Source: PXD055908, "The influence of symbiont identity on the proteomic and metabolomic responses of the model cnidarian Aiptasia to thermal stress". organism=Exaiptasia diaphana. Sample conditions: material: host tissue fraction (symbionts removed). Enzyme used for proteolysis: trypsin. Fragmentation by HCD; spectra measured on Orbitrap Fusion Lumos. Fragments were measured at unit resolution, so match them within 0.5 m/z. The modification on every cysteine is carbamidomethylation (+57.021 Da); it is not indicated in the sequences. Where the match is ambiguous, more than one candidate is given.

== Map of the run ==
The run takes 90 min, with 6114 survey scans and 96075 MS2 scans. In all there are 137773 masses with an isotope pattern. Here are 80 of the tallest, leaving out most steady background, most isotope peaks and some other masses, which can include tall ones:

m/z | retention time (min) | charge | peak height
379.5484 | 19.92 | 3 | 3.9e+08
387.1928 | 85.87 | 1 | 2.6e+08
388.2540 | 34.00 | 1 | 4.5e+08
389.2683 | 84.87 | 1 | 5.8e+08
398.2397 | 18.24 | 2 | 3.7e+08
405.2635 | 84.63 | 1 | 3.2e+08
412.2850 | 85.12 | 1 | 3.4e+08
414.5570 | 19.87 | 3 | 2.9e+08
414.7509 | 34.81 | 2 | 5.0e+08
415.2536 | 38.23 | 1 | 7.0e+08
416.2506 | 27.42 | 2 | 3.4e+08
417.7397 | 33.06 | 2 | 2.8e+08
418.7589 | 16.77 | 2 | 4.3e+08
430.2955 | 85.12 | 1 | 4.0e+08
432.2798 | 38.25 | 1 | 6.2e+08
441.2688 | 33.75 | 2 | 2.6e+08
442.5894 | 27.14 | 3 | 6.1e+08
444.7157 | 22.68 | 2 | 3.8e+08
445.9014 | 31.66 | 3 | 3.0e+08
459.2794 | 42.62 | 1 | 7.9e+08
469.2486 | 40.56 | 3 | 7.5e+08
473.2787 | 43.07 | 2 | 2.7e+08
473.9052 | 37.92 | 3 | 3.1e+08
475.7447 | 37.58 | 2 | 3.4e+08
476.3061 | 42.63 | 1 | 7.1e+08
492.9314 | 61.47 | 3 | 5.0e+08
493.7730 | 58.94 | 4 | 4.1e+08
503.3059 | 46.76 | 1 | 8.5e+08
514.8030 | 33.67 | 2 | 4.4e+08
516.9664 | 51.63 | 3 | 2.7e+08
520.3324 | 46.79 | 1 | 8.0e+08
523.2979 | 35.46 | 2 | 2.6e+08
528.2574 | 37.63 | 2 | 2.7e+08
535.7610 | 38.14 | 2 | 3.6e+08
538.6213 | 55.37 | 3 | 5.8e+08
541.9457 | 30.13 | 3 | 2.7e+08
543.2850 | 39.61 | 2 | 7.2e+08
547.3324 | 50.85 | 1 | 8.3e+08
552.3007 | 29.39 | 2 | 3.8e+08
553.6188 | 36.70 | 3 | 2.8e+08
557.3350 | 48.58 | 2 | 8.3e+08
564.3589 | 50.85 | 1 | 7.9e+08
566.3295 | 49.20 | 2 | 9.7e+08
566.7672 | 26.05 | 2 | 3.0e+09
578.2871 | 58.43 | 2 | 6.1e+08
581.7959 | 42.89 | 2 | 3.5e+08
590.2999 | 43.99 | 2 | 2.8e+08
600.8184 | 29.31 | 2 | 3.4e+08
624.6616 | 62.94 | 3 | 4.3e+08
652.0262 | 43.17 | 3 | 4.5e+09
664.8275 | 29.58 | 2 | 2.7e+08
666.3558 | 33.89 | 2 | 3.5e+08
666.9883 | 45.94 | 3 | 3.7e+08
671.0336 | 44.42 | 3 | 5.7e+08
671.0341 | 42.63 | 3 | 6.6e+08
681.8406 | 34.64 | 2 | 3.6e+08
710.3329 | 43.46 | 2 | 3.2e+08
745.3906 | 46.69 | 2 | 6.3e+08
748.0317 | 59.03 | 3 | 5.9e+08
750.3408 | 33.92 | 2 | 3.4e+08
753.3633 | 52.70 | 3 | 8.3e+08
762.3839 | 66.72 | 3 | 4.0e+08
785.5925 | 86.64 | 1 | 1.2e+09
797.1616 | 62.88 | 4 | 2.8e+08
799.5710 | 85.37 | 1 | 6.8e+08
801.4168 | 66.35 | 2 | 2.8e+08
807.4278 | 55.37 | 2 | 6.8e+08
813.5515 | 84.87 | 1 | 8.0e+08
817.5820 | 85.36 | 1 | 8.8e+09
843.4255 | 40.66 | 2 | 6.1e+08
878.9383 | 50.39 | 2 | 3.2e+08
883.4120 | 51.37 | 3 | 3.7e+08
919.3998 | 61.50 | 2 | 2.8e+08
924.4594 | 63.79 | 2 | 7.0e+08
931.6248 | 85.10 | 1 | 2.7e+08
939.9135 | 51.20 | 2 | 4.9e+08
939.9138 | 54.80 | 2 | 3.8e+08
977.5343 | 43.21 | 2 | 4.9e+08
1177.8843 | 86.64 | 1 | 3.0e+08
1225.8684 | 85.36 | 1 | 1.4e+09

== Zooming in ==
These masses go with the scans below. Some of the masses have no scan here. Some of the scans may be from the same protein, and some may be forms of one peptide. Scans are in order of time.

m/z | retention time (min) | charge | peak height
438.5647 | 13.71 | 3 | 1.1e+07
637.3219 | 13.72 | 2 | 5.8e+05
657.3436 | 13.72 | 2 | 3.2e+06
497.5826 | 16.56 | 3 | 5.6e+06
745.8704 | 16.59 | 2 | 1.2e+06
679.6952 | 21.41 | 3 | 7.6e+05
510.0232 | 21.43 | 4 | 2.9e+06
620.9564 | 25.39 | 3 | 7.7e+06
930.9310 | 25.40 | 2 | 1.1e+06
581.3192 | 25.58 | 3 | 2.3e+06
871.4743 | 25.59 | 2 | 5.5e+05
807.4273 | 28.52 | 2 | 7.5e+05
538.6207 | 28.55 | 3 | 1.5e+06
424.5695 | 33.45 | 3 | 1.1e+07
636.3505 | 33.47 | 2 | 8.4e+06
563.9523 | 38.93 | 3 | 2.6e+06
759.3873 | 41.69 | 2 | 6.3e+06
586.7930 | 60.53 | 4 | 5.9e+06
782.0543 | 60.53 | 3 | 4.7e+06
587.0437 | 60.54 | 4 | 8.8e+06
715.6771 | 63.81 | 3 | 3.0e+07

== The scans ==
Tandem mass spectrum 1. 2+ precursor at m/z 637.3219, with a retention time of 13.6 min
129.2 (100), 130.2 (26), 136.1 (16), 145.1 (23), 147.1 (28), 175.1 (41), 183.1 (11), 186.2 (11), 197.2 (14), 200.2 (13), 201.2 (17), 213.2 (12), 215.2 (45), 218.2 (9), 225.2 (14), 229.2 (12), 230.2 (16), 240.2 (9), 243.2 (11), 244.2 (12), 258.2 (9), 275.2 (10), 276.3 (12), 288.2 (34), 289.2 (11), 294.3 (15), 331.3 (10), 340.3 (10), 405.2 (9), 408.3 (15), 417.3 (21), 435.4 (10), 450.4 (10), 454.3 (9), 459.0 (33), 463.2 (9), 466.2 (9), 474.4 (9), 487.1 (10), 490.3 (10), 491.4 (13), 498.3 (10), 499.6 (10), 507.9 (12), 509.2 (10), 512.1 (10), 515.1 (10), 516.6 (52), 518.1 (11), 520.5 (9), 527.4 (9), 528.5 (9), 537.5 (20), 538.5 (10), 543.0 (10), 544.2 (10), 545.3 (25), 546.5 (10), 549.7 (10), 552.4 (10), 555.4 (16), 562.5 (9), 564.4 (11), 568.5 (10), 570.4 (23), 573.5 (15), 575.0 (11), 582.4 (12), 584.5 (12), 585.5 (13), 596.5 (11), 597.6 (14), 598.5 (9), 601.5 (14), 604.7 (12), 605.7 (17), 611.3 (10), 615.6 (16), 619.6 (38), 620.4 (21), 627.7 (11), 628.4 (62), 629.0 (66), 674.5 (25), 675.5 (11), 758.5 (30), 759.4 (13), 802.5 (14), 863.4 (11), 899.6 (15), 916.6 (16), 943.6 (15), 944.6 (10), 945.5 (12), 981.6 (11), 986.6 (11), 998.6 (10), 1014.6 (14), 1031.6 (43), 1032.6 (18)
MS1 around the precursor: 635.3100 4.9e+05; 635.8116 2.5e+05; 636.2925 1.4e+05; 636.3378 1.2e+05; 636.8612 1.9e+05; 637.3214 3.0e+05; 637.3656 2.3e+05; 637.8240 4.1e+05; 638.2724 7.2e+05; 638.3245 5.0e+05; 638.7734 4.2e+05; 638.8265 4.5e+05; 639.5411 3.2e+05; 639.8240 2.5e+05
Assignment: EIDNQEKEIR
Certainty: secure, 99%
Source protein: Uncharacterized protein (A0A913XCH2)
Assignments: 175.1 y1 | 215.2 a2 | 225.2 b2-18 | 243.2 b2 | 288.2 y2 | 340.3 b3-18 | 417.3 y3 | 454.3 b4-18 | 459.0 y7^2 | 516.6 y8^2 | 545.3 y4 | 628.4 parent-18^2 | 674.5 y5 | 675.5 y5 iso1 | 802.5 y6 | 916.6 y7 | 986.6 b8 | 1014.6 y8-17 | 1031.6 y8 | 1032.6 y8 iso1

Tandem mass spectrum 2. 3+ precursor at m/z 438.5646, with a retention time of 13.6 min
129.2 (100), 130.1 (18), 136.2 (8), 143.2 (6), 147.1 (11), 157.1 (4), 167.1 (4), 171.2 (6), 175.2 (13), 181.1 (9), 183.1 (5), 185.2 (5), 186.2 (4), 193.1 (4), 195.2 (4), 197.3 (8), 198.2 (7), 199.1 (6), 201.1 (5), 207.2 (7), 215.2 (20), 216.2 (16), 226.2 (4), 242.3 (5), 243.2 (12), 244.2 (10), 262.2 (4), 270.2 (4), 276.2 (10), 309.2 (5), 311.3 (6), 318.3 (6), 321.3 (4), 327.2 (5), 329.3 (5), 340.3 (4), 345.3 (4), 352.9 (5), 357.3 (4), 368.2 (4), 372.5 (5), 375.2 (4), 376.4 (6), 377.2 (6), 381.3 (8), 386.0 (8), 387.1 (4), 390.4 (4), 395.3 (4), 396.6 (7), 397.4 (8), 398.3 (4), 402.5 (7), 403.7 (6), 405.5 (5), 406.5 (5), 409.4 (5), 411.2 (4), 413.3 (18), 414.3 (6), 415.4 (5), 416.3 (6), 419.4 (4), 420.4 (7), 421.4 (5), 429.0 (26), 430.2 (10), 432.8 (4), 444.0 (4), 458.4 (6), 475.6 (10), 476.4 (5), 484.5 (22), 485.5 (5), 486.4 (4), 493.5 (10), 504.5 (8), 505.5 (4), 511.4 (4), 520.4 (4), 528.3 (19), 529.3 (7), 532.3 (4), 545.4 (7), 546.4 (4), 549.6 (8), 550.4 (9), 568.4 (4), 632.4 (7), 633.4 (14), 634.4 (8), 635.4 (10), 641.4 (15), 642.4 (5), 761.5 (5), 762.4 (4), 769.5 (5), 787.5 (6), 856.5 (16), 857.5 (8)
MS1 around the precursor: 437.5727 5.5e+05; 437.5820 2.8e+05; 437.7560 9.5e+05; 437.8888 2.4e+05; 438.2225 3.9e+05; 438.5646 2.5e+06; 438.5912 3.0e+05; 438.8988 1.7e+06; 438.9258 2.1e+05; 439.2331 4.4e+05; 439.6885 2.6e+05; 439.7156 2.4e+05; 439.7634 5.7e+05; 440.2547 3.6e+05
Assignment: SKLESQLDHTR
Certainty: secure, 99%
Source protein: Uncharacterized protein (A0A913XCH2)
Assignments: 175.2 y1 | 276.2 y2 | 311.3 b3-18 | 329.3 b3 | 395.3 y3-18 | 413.3 y3 | 414.3 y3 iso1 | 429.0 y7^2 | 458.4 b4 | 484.5 y8-18^2 | 493.5 y8^2 | 528.3 y4 | 529.3 y4 iso1 | 545.4 b5 | 641.4 y5 | 642.4 y5 iso1 | 769.5 y6 | 856.5 y7 | 857.5 y7 iso1

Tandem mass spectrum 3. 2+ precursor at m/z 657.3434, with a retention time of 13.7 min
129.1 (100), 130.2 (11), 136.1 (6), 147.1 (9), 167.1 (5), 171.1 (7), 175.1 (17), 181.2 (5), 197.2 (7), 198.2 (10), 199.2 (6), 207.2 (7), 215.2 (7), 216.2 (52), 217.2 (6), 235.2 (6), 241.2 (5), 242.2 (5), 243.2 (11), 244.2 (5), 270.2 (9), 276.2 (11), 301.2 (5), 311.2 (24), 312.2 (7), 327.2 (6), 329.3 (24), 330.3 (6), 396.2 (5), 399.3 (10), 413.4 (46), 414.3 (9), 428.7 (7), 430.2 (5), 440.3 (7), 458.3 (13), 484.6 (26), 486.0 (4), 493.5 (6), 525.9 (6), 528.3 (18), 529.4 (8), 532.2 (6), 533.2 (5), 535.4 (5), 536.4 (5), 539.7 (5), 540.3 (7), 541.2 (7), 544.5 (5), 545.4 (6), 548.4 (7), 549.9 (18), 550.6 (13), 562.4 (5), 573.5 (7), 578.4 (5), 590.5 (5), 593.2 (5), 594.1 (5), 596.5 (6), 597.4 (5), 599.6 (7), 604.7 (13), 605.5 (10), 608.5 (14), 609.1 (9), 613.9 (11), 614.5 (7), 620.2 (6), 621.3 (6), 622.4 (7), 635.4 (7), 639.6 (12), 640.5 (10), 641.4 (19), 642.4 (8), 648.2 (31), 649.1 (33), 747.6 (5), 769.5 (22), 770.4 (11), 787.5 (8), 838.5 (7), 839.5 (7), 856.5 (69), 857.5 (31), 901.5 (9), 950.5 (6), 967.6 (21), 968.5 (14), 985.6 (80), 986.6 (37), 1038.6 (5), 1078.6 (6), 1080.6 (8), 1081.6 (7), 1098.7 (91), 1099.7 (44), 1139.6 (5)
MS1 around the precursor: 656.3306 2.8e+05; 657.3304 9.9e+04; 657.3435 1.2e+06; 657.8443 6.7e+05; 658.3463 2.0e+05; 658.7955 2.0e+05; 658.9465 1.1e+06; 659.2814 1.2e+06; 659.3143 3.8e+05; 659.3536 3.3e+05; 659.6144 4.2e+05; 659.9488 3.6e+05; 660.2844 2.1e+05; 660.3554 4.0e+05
Same neutral mass as scan 2, at another charge and at about the same time. The peaks in common include that scan's b5, y1, y2, y3, y4, y5, y6 and y7.
Assignment: SKLESQLDHTR
Certainty: secure, 99%
Source protein: Uncharacterized protein (A0A913XCH2)
Assignments: 175.1 y1 | 198.2 b2-18 | 216.2 b2 | 276.2 y2 | 301.2 a3 | 311.2 b3-18 | 329.3 b3 | 396.2 y3-17 | 413.4 y3 | 414.3 y3 iso1 | 440.3 b4-18 | 458.3 b4 | 484.6 y8-18^2 | 528.3 y4 | 529.4 y4 iso1 | 545.4 b5 | 549.9 y9^2 | 613.9 y10^2 | 641.4 y5 | 642.4 y5 iso1 | 648.2 parent-18^2 | 769.5 y6 | 770.4 y6 iso1 | 838.5 y7-18 | 856.5 y7 | 857.5 y7 iso1 | 901.5 b8 | 967.6 y8-18 | 985.6 y8 | 986.6 y8 iso1 | 1038.6 b9 | 1080.6 y9-18 | 1098.7 y9 | 1099.7 y9 iso1 | 1139.6 b10

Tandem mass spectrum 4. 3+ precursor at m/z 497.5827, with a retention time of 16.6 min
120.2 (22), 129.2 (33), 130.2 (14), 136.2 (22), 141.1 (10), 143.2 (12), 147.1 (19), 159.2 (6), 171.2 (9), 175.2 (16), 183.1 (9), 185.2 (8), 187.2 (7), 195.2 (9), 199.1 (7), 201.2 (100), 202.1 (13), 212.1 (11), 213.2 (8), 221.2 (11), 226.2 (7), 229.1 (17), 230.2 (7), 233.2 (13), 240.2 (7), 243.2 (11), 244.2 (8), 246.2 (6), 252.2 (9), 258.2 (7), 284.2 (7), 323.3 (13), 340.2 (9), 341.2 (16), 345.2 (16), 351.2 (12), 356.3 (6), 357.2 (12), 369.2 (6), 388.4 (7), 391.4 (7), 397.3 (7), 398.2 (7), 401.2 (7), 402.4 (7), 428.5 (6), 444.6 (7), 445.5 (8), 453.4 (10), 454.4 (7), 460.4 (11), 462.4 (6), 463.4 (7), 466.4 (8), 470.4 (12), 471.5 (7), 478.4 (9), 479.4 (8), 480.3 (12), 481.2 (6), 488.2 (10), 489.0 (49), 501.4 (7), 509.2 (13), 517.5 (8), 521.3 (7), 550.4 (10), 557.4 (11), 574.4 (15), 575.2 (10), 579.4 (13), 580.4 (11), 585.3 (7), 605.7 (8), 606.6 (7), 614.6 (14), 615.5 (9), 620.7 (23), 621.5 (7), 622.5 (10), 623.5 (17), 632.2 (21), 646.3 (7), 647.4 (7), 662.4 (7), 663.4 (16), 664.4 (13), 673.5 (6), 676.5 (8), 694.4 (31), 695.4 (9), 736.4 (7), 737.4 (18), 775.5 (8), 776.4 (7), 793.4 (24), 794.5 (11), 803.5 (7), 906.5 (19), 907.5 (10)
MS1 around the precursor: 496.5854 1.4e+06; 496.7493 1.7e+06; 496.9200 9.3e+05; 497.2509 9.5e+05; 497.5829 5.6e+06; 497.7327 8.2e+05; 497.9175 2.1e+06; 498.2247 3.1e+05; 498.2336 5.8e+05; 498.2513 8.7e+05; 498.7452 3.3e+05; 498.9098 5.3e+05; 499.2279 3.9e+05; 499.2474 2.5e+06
Assignment: DINNQLVDTHGHK
Certainty: secure, 99%
Source protein: Uncharacterized protein (A0A913XCH2)
Assignments: 129.2 y1-18 | 147.1 y1 | 201.2 a2 | 229.1 b2 | 284.2 y2 | 323.3 y3-18 | 341.2 y3 | 397.3 y7^2 | 478.4 y4 | 579.4 y5 | 585.3 b5 | 694.4 y6 | 695.4 y6 iso1 | 793.4 y7 | 794.5 y7 iso1 | 906.5 y8 | 907.5 y8 iso1

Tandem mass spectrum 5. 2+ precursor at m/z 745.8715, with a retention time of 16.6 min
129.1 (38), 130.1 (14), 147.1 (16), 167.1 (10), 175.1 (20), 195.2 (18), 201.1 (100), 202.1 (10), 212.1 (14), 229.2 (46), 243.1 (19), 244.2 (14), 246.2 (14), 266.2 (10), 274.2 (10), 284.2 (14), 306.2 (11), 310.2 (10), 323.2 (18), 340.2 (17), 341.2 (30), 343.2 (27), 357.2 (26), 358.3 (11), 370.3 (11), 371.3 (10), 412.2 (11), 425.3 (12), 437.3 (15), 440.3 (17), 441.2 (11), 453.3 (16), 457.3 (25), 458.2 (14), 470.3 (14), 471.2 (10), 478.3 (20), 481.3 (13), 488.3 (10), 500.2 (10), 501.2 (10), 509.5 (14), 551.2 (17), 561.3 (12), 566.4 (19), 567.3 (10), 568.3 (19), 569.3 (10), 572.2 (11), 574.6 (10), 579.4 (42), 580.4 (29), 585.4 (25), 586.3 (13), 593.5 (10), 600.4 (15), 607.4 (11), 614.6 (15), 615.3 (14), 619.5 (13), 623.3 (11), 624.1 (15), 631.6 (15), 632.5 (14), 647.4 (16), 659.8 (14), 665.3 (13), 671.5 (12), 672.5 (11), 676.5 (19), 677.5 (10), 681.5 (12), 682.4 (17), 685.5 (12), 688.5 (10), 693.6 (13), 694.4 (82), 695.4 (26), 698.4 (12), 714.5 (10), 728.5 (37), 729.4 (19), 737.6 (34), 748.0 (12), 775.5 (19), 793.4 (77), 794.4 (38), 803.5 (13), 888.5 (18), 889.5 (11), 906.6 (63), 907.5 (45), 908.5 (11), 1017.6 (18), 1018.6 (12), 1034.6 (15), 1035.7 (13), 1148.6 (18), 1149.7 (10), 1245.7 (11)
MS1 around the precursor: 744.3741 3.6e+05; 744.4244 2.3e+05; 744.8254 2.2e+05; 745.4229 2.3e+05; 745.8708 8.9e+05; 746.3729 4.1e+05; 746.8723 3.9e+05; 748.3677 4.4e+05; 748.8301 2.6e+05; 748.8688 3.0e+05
The same neutral mass as scan 4, in a different charge state and at about the same time. Recurring here: scan 4's y1, y2, y3, y4, y5, y6, y7 and y8.
Assignment: DINNQLVDTHGHK
Certainty: secure, 99%
Source protein: Uncharacterized protein (A0A913XCH2)
Assignments: 129.1 y1-18 | 147.1 y1 | 201.1 a2 | 229.2 b2 | 266.2 y2-18 | 284.2 y2 | 341.2 y3 | 343.2 b3 | 440.3 b4-17 | 457.3 b4 | 478.3 y4 | 568.3 b5-17 | 579.4 y5 | 585.4 b5 | 688.5 y12^2 | 694.4 y6 | 695.4 y6 iso1 | 698.4 b6 | 775.5 y7-18 | 793.4 y7 | 794.4 y7 iso1 | 888.5 y8-18 | 906.6 y8 | 907.5 y8 iso1 | 1034.6 y9 | 1148.6 y10 | 1149.7 y10 iso1

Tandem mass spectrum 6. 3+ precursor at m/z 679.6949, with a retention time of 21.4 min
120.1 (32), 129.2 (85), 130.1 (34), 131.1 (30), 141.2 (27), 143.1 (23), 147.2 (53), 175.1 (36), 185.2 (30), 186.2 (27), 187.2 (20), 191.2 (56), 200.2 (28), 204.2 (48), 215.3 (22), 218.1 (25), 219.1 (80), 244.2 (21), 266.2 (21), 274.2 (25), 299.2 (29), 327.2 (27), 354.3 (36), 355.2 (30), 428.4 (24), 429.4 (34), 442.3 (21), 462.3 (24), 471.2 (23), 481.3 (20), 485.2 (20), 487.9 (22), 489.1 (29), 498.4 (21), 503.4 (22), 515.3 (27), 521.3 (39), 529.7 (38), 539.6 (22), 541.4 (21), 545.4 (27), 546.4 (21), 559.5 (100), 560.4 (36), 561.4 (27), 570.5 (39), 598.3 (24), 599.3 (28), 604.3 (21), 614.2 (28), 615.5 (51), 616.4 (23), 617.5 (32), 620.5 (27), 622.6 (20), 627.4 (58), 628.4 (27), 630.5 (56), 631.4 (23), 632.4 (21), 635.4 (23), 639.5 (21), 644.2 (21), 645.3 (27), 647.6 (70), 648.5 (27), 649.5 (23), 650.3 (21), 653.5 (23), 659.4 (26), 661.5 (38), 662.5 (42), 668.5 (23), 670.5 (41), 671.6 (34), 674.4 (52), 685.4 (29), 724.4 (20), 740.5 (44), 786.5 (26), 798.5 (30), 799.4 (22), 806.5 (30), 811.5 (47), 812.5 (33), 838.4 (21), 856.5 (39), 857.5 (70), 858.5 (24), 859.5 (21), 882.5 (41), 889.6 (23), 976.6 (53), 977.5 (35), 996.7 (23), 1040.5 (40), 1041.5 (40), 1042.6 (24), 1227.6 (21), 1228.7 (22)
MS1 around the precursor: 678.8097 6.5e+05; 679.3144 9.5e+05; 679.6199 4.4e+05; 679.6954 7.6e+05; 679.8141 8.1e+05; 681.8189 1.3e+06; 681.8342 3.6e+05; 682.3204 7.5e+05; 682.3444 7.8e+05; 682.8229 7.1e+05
Assignment: LREEVLAANNEIDKSHAK
Certainty: secure, 98%
Source protein: Uncharacterized protein (A0A913XCH2)
Assignments: 129.2 y1-18 | 147.2 y1 | 200.2 y2-18 or b3^2 | 218.1 y2 | 355.2 y3 | 442.3 y4 | 521.3 y9^2 | 570.5 y5 | 614.2 y11^2 | 620.5 b11^2 | 627.4 b5 | 628.4 b5 iso1 | 685.4 y6 | 740.5 b6 | 798.5 y7 | 811.5 b7 | 882.5 b8 | 996.7 b9

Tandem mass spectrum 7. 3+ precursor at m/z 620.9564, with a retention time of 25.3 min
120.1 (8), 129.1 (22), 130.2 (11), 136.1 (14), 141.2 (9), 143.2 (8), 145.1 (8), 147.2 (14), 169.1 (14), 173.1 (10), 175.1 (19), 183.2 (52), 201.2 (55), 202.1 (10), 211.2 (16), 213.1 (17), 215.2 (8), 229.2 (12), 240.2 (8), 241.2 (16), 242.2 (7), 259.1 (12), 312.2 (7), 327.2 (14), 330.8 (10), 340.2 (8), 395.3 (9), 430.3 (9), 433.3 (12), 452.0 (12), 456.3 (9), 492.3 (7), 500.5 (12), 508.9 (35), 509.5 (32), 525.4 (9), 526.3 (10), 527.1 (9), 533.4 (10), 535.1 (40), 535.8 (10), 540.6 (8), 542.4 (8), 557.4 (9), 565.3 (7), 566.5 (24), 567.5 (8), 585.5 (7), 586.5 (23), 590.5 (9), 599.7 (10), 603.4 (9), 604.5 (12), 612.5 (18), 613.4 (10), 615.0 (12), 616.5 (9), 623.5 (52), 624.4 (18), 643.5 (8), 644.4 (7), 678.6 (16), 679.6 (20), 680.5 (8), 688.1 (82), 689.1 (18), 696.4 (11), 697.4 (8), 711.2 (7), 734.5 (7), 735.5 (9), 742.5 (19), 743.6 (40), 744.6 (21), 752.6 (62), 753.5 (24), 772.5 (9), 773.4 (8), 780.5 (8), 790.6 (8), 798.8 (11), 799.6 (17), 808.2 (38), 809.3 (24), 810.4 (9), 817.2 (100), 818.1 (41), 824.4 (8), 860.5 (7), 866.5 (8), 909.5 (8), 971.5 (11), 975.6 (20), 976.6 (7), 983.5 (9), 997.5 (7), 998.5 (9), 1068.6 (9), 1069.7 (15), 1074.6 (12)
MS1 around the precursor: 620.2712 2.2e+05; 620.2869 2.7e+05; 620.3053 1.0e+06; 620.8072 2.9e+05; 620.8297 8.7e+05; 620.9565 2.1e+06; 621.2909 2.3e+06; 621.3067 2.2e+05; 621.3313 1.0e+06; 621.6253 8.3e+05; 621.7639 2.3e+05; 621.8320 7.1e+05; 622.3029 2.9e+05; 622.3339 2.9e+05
Assignment: EVEEENDNLETEVRR
Certainty: secure, 99%
Source protein: Uncharacterized protein (A0A913XCH2)
Assignments: 175.1 y1 | 201.2 a2 | 211.2 b2-18 | 229.2 b2 | 340.2 b3-18 | 430.3 y3 | 452.0 y7^2 | 508.9 y8^2 | 542.4 y4-17 | 566.5 y9^2 | 623.5 y10^2 | 688.1 y11^2 | 752.6 y12^2 | 817.2 y13^2 | 866.5 y14^2

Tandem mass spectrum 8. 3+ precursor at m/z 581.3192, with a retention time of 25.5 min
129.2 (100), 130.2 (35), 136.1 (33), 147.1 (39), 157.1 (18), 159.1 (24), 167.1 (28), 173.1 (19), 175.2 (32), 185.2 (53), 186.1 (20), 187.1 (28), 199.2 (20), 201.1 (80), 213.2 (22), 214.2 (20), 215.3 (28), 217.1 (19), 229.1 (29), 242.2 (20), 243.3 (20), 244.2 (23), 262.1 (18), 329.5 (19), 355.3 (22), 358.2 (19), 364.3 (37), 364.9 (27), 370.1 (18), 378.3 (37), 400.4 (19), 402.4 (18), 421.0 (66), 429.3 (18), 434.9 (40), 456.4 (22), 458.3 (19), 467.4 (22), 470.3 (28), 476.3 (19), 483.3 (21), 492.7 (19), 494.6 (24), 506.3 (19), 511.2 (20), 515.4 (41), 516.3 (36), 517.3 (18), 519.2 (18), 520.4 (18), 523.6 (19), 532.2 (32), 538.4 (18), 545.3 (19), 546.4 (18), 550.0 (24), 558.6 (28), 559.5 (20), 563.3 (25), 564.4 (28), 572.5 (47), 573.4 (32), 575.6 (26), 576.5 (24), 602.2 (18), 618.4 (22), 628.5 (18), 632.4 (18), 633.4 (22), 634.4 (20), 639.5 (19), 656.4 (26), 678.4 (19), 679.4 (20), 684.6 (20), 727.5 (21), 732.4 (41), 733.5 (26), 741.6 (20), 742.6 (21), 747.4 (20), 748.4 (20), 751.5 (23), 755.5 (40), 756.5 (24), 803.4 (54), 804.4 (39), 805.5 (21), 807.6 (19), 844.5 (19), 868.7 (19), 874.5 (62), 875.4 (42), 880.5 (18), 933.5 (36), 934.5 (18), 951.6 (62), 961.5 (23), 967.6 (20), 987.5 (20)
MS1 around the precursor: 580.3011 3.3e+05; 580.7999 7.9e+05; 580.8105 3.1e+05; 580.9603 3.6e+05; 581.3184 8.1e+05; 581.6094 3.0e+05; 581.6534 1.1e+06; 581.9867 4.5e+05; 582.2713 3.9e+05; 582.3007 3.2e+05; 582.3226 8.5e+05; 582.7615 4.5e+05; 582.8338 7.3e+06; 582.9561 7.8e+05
Assignment: KLREEVLAANNEIDK
Certainty: secure, 99%
Source protein: Uncharacterized protein (A0A913XCH2)
Assignments: 129.2 y1-18 | 147.1 y1 | 242.2 b2 | 244.2 y2-18 | 262.1 y2 | 358.2 y3-17 | 378.3 b6^2 | 402.4 y7^2 | 434.9 b7^2 | 470.3 b8^2 | 618.4 y5 | 628.5 a5 | 656.4 b5 | 684.6 b12^2 | 732.4 y6 | 755.5 b6 | 756.5 b6 iso1 | 803.4 y7 | 807.6 y14^2 | 874.5 y8 | 875.4 y8 iso1 | 987.5 y9

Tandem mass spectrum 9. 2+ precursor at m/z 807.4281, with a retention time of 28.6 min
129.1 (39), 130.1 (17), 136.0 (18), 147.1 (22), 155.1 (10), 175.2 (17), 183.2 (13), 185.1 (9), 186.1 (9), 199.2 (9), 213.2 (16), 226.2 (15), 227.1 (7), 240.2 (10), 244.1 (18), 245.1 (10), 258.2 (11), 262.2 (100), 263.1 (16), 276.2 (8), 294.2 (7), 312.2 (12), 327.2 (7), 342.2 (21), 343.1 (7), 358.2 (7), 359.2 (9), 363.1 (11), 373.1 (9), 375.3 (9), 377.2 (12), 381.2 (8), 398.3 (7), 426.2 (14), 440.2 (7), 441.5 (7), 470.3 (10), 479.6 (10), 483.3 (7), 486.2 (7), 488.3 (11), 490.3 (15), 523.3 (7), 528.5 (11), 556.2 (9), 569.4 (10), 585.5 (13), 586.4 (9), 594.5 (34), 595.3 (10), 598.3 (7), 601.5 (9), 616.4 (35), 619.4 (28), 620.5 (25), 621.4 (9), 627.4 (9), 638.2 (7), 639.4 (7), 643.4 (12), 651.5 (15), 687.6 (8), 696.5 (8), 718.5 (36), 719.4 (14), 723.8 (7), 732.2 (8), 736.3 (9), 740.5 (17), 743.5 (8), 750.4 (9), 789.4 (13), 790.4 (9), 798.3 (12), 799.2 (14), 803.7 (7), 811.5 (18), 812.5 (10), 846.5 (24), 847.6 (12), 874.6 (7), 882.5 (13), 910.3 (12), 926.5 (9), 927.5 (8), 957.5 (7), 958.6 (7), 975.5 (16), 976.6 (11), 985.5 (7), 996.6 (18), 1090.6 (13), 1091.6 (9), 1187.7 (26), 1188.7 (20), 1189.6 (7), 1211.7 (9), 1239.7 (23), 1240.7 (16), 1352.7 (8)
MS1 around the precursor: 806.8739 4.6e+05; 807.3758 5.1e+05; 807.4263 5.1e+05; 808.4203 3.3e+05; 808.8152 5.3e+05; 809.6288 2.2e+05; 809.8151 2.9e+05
Compared with scan 8, the neutral mass is about 128.09 Da lighter. Shared peaks include scan 8's y1, y2, y6 and y8. Shifted by that mass: that scan's b6 to 627.4 (b5 here).
Assignment: LREEVLAANNEIDK
Certainty: secure, 99%
Source protein: Uncharacterized protein (A0A913XCH2)
Assignments: 129.1 y1-18 | 147.1 y1 | 244.1 y2-18 | 262.2 y2 | 358.2 y3-17 | 375.3 y3 | 381.2 b3-18 | 486.2 y4-18 | 627.4 b5 | 732.2 y6 | 740.5 b6 | 811.5 b7 | 812.5 b7 iso1 | 874.6 y8 | 882.5 b8 | 996.6 b9 | 1211.7 a11 | 1239.7 b11 | 1240.7 b11 iso1 | 1352.7 b12

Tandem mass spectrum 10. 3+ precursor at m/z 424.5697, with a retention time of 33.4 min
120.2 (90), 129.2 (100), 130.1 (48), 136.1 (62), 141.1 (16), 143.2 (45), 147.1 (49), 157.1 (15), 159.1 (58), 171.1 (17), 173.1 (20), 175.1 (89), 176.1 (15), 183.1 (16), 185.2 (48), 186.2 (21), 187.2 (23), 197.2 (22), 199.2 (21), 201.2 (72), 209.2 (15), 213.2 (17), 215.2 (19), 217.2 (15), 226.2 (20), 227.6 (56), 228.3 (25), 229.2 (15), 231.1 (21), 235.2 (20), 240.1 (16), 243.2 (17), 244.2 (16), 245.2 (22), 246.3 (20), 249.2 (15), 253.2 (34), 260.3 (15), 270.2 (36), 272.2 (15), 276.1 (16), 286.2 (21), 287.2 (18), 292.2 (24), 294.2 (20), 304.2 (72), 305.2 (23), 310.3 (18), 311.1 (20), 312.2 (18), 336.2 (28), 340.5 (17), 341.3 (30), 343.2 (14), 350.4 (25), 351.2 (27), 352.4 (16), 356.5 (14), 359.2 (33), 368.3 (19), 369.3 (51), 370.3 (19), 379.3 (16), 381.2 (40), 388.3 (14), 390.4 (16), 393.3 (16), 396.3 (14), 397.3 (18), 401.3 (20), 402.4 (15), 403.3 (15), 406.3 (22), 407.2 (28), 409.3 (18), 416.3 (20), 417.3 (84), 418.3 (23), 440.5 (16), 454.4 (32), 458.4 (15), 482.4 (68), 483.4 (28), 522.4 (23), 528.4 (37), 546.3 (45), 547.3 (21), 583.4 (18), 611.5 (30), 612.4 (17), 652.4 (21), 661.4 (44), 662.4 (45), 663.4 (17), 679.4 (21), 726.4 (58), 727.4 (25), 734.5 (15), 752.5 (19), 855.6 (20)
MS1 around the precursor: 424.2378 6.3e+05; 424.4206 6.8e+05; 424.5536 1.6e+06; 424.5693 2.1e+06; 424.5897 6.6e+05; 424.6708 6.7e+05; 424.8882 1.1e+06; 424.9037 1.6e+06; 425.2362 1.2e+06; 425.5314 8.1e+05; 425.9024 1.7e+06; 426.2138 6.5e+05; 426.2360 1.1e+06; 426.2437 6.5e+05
Assignment: LRVLEDELER
Certainty: secure, 99%
Source protein: Uncharacterized protein (A0A913XCH2)
Assignments: 157.1 y1-18 | 175.1 y1 | 185.2 b3^2 | 270.2 b2 | 304.2 y2 | 341.3 a3 | 369.3 b3 | 417.3 y3 | 418.3 y3 iso1 | 482.4 b4 | 483.4 b4 iso1 | 546.3 y4 | 547.3 y4 iso1 | 611.5 b5 | 661.4 y5 | 726.4 b6 | 727.4 b6 iso1 | 855.6 b7

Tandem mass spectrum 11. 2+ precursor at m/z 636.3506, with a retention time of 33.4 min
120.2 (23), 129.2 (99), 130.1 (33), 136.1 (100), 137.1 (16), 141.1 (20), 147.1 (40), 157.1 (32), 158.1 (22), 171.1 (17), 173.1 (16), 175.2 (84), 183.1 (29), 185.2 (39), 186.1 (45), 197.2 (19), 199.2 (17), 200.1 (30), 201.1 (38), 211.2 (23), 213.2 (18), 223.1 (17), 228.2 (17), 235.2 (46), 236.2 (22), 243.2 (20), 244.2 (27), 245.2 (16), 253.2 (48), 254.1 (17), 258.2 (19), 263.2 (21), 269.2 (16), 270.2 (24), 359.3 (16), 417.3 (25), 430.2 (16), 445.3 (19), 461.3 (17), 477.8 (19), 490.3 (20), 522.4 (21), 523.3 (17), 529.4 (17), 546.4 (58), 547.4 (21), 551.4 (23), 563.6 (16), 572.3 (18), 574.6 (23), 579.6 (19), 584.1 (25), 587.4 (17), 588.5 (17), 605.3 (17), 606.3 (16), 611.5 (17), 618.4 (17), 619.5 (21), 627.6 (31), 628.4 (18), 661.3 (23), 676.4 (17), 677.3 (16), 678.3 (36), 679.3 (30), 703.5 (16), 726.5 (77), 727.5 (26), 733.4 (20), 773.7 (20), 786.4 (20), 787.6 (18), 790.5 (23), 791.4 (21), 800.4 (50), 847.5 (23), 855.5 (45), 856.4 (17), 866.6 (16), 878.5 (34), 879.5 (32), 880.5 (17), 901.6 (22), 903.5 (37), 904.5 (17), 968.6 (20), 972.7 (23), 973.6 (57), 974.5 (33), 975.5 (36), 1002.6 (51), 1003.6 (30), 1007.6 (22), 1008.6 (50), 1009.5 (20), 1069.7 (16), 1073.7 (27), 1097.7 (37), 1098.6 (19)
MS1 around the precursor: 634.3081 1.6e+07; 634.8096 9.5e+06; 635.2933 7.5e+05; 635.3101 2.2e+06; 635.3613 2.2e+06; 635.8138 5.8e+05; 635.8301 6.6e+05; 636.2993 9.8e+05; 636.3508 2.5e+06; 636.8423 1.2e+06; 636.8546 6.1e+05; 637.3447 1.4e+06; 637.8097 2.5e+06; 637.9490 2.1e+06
Same neutral mass as scan 10, in a different charge state and at about the same time. The peaks in common include that scan's b2, b5, b6, b7, y1, y3, y4 and y5.
Assignment: LRVLEDELER
Certainty: secure, 99%
Source protein: Uncharacterized protein (A0A913XCH2)
Assignments: 157.1 y1-18 | 175.2 y1 | 253.2 b2-17 | 270.2 b2 | 417.3 y3 | 546.4 y4 | 547.4 y4 iso1 | 611.5 b5 | 627.6 parent-18^2 | 661.3 y5 | 726.5 b6 | 727.5 b6 iso1 | 790.5 y6 | 855.5 b7 | 856.4 b7 iso1 | 903.5 y7 | 904.5 y7 iso1 | 968.6 b8 | 1002.6 y8 | 1003.6 y8 iso1 | 1097.7 b9 | 1098.6 b9 iso1

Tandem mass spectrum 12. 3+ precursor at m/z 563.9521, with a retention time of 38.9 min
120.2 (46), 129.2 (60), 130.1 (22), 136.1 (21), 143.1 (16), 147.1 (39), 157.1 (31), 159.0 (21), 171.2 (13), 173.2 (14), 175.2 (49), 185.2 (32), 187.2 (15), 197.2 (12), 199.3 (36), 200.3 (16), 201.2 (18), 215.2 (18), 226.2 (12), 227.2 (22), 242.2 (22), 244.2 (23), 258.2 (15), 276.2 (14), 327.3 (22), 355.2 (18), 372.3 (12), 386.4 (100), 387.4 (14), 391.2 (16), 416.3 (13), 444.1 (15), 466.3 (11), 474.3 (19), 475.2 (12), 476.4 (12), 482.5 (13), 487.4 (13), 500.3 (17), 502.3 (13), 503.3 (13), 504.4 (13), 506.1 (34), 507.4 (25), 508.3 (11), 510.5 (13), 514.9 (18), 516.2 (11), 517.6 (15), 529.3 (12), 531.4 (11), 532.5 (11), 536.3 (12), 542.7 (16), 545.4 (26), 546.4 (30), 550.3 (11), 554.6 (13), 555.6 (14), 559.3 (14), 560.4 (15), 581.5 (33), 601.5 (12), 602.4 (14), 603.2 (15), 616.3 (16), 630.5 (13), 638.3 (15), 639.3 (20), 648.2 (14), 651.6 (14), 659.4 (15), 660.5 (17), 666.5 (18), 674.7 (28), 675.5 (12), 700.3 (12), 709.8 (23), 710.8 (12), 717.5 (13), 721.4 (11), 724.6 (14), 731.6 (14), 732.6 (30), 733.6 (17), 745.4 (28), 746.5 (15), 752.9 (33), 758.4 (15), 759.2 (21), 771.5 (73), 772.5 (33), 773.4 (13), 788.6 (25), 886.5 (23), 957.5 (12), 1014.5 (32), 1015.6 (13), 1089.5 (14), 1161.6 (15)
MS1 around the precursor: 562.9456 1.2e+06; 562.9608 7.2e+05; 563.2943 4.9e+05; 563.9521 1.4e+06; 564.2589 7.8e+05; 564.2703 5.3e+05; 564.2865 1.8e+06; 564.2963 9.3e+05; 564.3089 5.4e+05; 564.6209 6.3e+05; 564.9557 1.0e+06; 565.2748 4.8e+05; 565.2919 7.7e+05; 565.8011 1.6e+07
Assignment: SSPSGLFGADPEEIKR
Certainty: secure, 99%
Source protein: Uncharacterized protein (A0A913XCH2)
Assignments: 120.2 F immonium | 147.1 a2 | 157.1 b2-18 or y1-18 | 175.2 y1 or b2 | 244.2 a3 | 386.4 y6^2 | 416.3 y3 | 506.1 y14^3 | 529.3 b6 | 545.4 y4 | 581.5 y10^2 | 666.5 y12^2 | 709.8 y13^2 | 758.4 y14^2 or b15^2 | 771.5 y6 | 772.5 y6 iso1 | 886.5 y7 | 957.5 y8 | 1014.5 y9 | 1015.6 y9 iso1 | 1161.6 y10

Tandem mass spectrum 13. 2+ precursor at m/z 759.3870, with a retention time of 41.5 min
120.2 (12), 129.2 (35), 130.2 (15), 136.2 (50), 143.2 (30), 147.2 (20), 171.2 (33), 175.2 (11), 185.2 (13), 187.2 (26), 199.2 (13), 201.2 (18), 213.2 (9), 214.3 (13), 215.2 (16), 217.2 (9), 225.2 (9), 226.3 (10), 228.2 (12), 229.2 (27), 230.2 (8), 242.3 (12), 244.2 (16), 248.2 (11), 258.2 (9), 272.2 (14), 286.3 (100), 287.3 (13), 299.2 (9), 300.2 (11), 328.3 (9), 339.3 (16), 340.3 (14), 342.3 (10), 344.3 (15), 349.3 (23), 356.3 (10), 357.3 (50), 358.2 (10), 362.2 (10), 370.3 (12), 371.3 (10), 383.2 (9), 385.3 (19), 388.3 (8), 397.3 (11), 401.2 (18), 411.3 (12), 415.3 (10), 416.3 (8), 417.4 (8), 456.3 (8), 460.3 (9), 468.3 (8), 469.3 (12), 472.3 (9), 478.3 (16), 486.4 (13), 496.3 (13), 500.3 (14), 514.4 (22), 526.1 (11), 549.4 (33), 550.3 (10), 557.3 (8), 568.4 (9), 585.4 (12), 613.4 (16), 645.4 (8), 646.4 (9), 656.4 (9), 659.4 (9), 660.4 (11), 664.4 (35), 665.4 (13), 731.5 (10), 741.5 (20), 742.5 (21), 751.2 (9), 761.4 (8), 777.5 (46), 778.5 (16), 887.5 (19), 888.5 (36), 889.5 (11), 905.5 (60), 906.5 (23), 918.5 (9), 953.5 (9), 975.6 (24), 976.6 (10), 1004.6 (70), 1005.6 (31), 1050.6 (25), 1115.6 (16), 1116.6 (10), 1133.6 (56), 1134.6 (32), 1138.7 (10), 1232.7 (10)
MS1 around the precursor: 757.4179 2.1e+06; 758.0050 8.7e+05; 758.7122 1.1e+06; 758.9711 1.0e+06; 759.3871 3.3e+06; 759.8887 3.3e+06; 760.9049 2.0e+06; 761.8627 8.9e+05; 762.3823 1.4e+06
Assignment: LGDVEVQLDAETTK
Certainty: secure, 99%
Source protein: Uncharacterized protein (A0A913XCH2)
Assignments: 129.2 y1-18 | 143.2 a2 | 147.2 y1 | 171.2 b2 | 248.2 y2 | 258.2 a3 | 286.3 b3 | 349.3 y3 | 357.3 a4 | 385.3 b4 | 460.3 y4-18 | 478.3 y4 | 486.4 a5 | 496.3 b5-18 | 514.4 b5 | 549.4 y5 | 550.3 y5 iso1 | 585.4 a6 | 613.4 b6 | 664.4 y6 | 665.4 y6 iso1 | 741.5 b7 | 777.5 y7 | 778.5 y7 iso1 | 887.5 y8-18 | 888.5 y8-17 | 889.5 y8-17 iso1 | 905.5 y8 | 906.5 y8 iso1 | 1004.6 y9 | 1005.6 y9 iso1 | 1115.6 y10-18 | 1133.6 y10 | 1134.6 y10 iso1 | 1232.7 y11

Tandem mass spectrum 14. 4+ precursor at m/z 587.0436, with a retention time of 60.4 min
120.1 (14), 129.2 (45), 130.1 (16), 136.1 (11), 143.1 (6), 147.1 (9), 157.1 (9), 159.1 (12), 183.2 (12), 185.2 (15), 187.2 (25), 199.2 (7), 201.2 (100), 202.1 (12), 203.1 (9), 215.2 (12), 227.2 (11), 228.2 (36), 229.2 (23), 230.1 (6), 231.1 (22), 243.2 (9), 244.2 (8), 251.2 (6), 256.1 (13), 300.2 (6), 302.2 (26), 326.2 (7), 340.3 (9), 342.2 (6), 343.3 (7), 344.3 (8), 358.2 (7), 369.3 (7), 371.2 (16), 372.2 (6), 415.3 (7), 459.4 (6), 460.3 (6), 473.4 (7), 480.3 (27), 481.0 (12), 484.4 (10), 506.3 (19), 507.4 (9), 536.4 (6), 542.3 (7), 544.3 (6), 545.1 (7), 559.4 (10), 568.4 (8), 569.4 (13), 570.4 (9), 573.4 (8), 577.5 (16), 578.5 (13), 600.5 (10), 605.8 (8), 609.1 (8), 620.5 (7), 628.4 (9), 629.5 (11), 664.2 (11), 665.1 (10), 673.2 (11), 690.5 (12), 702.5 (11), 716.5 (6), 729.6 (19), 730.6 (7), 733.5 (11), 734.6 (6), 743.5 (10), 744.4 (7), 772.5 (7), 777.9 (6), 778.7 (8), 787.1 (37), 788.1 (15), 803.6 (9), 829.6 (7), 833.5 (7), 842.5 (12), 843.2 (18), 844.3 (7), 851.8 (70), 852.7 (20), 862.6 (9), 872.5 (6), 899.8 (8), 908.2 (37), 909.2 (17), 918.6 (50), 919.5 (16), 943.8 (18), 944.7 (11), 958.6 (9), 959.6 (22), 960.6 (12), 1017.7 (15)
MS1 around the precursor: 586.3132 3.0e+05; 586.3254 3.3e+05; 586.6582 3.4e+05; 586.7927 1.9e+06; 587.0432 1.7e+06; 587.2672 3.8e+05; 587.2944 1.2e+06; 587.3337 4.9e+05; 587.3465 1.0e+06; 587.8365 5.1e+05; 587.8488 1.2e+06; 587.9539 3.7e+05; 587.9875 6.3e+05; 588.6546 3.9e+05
Assignment: DLDDALEDLQQKEEELNKAK isolated at M+1
Certainty: secure, 99%
Source protein: Uncharacterized protein (A0A913XCH2)
Assignments: 129.2 y1-18 | 147.1 y1 | 201.2 a2 | 326.2 b3-18 | 344.3 b3 | 460.3 y4 | 573.4 y5 | 609.1 y10^2 | 673.2 y11^2 | 702.5 y6 | 729.6 y12^2 | 772.5 b7 | 787.1 y13^2 | 851.8 y14^2 | 908.2 y15^2 | 943.8 y16^2

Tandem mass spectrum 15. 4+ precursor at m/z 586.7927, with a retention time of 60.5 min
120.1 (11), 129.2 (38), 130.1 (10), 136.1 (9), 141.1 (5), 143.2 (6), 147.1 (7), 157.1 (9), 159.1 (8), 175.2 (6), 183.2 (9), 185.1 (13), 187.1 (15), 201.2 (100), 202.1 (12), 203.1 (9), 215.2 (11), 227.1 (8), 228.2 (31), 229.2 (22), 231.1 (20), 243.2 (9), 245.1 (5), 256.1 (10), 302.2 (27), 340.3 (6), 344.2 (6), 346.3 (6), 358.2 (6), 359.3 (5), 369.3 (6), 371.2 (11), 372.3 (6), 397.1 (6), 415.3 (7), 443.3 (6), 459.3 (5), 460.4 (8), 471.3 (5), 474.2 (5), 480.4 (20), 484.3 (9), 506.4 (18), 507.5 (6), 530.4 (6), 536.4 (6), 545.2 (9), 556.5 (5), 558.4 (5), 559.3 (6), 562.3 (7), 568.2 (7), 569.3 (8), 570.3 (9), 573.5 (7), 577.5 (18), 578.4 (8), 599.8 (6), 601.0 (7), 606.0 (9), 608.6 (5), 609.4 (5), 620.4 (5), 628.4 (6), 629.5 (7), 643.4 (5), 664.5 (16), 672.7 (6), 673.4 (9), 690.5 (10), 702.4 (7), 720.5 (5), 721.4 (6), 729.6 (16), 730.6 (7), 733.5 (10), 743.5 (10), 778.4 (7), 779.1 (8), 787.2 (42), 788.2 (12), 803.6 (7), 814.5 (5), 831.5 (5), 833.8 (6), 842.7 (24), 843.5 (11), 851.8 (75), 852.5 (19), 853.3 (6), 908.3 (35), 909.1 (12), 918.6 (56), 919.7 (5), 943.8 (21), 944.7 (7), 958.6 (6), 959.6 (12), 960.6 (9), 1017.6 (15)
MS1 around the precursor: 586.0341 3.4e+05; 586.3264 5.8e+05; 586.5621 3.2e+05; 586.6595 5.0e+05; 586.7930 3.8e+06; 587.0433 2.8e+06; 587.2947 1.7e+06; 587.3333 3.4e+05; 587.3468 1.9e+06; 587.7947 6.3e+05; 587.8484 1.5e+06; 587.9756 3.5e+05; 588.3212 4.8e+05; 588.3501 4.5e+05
Assignment: DLDDALEDLQQKEEELNKAK
Certainty: secure, 99%
Source protein: Uncharacterized protein (A0A913XCH2)
Assignments: 129.2 y1-18 | 147.1 y1 | 201.2 a2 | 344.2 b3 | 346.3 y3 | 459.3 b4 | 460.4 y4 | 530.4 b5 | 573.5 y5 | 606.0 y15^3 | 643.4 b6 | 702.4 y6 | 729.6 y12^2 | 733.5 b19^3 | 787.2 y13^2 | 831.5 y7 | 851.8 y14^2 | 908.3 y15^2 | 943.8 y16^2

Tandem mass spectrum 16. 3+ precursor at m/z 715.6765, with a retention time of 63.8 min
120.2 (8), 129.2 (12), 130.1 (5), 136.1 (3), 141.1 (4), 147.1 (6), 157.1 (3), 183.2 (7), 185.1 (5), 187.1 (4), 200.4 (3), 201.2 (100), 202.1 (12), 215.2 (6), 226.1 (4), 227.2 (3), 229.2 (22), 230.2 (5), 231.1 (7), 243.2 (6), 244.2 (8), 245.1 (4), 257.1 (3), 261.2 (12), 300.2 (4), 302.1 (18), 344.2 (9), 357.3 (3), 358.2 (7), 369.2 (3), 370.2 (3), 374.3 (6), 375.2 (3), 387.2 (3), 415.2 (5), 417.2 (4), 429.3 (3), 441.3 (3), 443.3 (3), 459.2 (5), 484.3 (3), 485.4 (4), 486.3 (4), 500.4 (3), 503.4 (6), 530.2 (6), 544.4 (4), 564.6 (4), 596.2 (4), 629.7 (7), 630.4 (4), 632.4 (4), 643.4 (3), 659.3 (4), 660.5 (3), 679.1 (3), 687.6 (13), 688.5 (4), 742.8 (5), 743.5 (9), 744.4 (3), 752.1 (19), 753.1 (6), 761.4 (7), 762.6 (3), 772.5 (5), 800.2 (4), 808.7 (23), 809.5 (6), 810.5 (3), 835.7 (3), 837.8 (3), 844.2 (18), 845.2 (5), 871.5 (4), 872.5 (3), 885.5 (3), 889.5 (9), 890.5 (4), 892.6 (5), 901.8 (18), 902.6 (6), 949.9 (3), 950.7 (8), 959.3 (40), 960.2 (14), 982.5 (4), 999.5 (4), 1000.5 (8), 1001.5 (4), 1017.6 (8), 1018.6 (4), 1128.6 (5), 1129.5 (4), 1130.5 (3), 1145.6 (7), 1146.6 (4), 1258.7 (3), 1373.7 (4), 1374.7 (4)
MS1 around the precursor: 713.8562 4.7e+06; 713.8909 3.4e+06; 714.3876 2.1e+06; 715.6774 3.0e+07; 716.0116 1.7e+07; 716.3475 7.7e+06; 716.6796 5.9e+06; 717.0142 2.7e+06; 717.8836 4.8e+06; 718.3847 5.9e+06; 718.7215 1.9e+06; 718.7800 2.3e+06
Compared with scan 15, this peptide measures about 199.13 Da lighter. Shared peaks include scan 15's b3, b4, b5, b6 and y1. Shifted by that mass, divided by the ion's charge: that scan's y4 to 261.2 (y2 here), y5 to 374.3 (y3 here), y6 to 503.4 (y4 here), y7 to 632.4 (y5 here), y13^2 to 687.6 (y11^2 here).
Assignment: DLDDALEDLQQKEEELNK
Certainty: secure, 99%
Source protein: Uncharacterized protein (A0A913XCH2)
Assignments: 129.2 y1-18 | 147.1 y1 | 201.2 a2 | 229.2 b2 | 244.2 y2-17 | 261.2 y2 | 344.2 b3 | 357.3 y3-17 | 374.3 y3 | 459.2 b4 | 485.4 y4-18 | 503.4 y4 | 530.2 b5 | 632.4 y5 | 643.4 b6 | 687.6 y11^2 | 752.1 y12^2 | 761.4 y6 | 762.6 y6 iso1 | 772.5 b7 | 808.7 y13^2 | 844.2 y14^2 | 871.5 y7-18 | 889.5 y7 | 890.5 y7 iso1 | 901.8 y15^2 | 959.3 y16^2 | 982.5 b9-18 | 999.5 y8-18 | 1017.6 y8 | 1018.6 y8 iso1 | 1128.6 b10 | 1129.5 b10 iso1 | 1145.6 y9 | 1146.6 y9 iso1 | 1258.7 y10 | 1373.7 y11 | 1374.7 y11 iso1

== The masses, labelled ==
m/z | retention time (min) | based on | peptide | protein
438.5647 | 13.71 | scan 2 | SKLESQLDHTR | Uncharacterized protein (A0A913XCH2)
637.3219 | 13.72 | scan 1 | EIDNQEKEIR | Uncharacterized protein (A0A913XCH2)
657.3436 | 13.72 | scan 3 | SKLESQLDHTR | Uncharacterized protein (A0A913XCH2)
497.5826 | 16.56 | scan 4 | DINNQLVDTHGHK | Uncharacterized protein (A0A913XCH2)
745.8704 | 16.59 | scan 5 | DINNQLVDTHGHK | Uncharacterized protein (A0A913XCH2)
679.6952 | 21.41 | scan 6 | LREEVLAANNEIDKSHAK | Uncharacterized protein (A0A913XCH2)
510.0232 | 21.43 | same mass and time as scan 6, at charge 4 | LREEVLAANNEIDKSHAK | Uncharacterized protein (A0A913XCH2)
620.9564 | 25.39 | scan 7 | EVEEENDNLETEVRR | Uncharacterized protein (A0A913XCH2)
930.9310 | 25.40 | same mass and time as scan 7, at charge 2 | EVEEENDNLETEVRR | Uncharacterized protein (A0A913XCH2)
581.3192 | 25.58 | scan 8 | KLREEVLAANNEIDK | Uncharacterized protein (A0A913XCH2)
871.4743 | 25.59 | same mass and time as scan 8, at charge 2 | KLREEVLAANNEIDK | Uncharacterized protein (A0A913XCH2)
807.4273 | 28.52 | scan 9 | LREEVLAANNEIDK | Uncharacterized protein (A0A913XCH2)
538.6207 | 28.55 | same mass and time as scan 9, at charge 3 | LREEVLAANNEIDK | Uncharacterized protein (A0A913XCH2)
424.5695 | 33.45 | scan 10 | LRVLEDELER | Uncharacterized protein (A0A913XCH2)
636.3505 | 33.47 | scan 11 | LRVLEDELER | Uncharacterized protein (A0A913XCH2)
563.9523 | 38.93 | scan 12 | SSPSGLFGADPEEIKR | Uncharacterized protein (A0A913XCH2)
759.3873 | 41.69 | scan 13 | LGDVEVQLDAETTK | Uncharacterized protein (A0A913XCH2)
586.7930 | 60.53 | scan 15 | DLDDALEDLQQKEEELNKAK | Uncharacterized protein (A0A913XCH2)
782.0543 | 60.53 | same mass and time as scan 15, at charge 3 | DLDDALEDLQQKEEELNKAK | Uncharacterized protein (A0A913XCH2)
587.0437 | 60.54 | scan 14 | DLDDALEDLQQKEEELNKAK isolated at M+1 | Uncharacterized protein (A0A913XCH2)
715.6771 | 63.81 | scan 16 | DLDDALEDLQQKEEELNK | Uncharacterized protein (A0A913XCH2)

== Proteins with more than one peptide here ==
- Scans 1, 2, 3, 4, 5, 6, 7, 8, 9, 10, 11, 12, 13, 14, 15 and 16: 12 peptides of Uncharacterized protein (A0A913XCH2). These scans cover residues 1469-1483, 1502-1511, 1559-1574, 1602-1625, 1670-1683, 1690-1709 and 1739-1767 of its 3012 residues.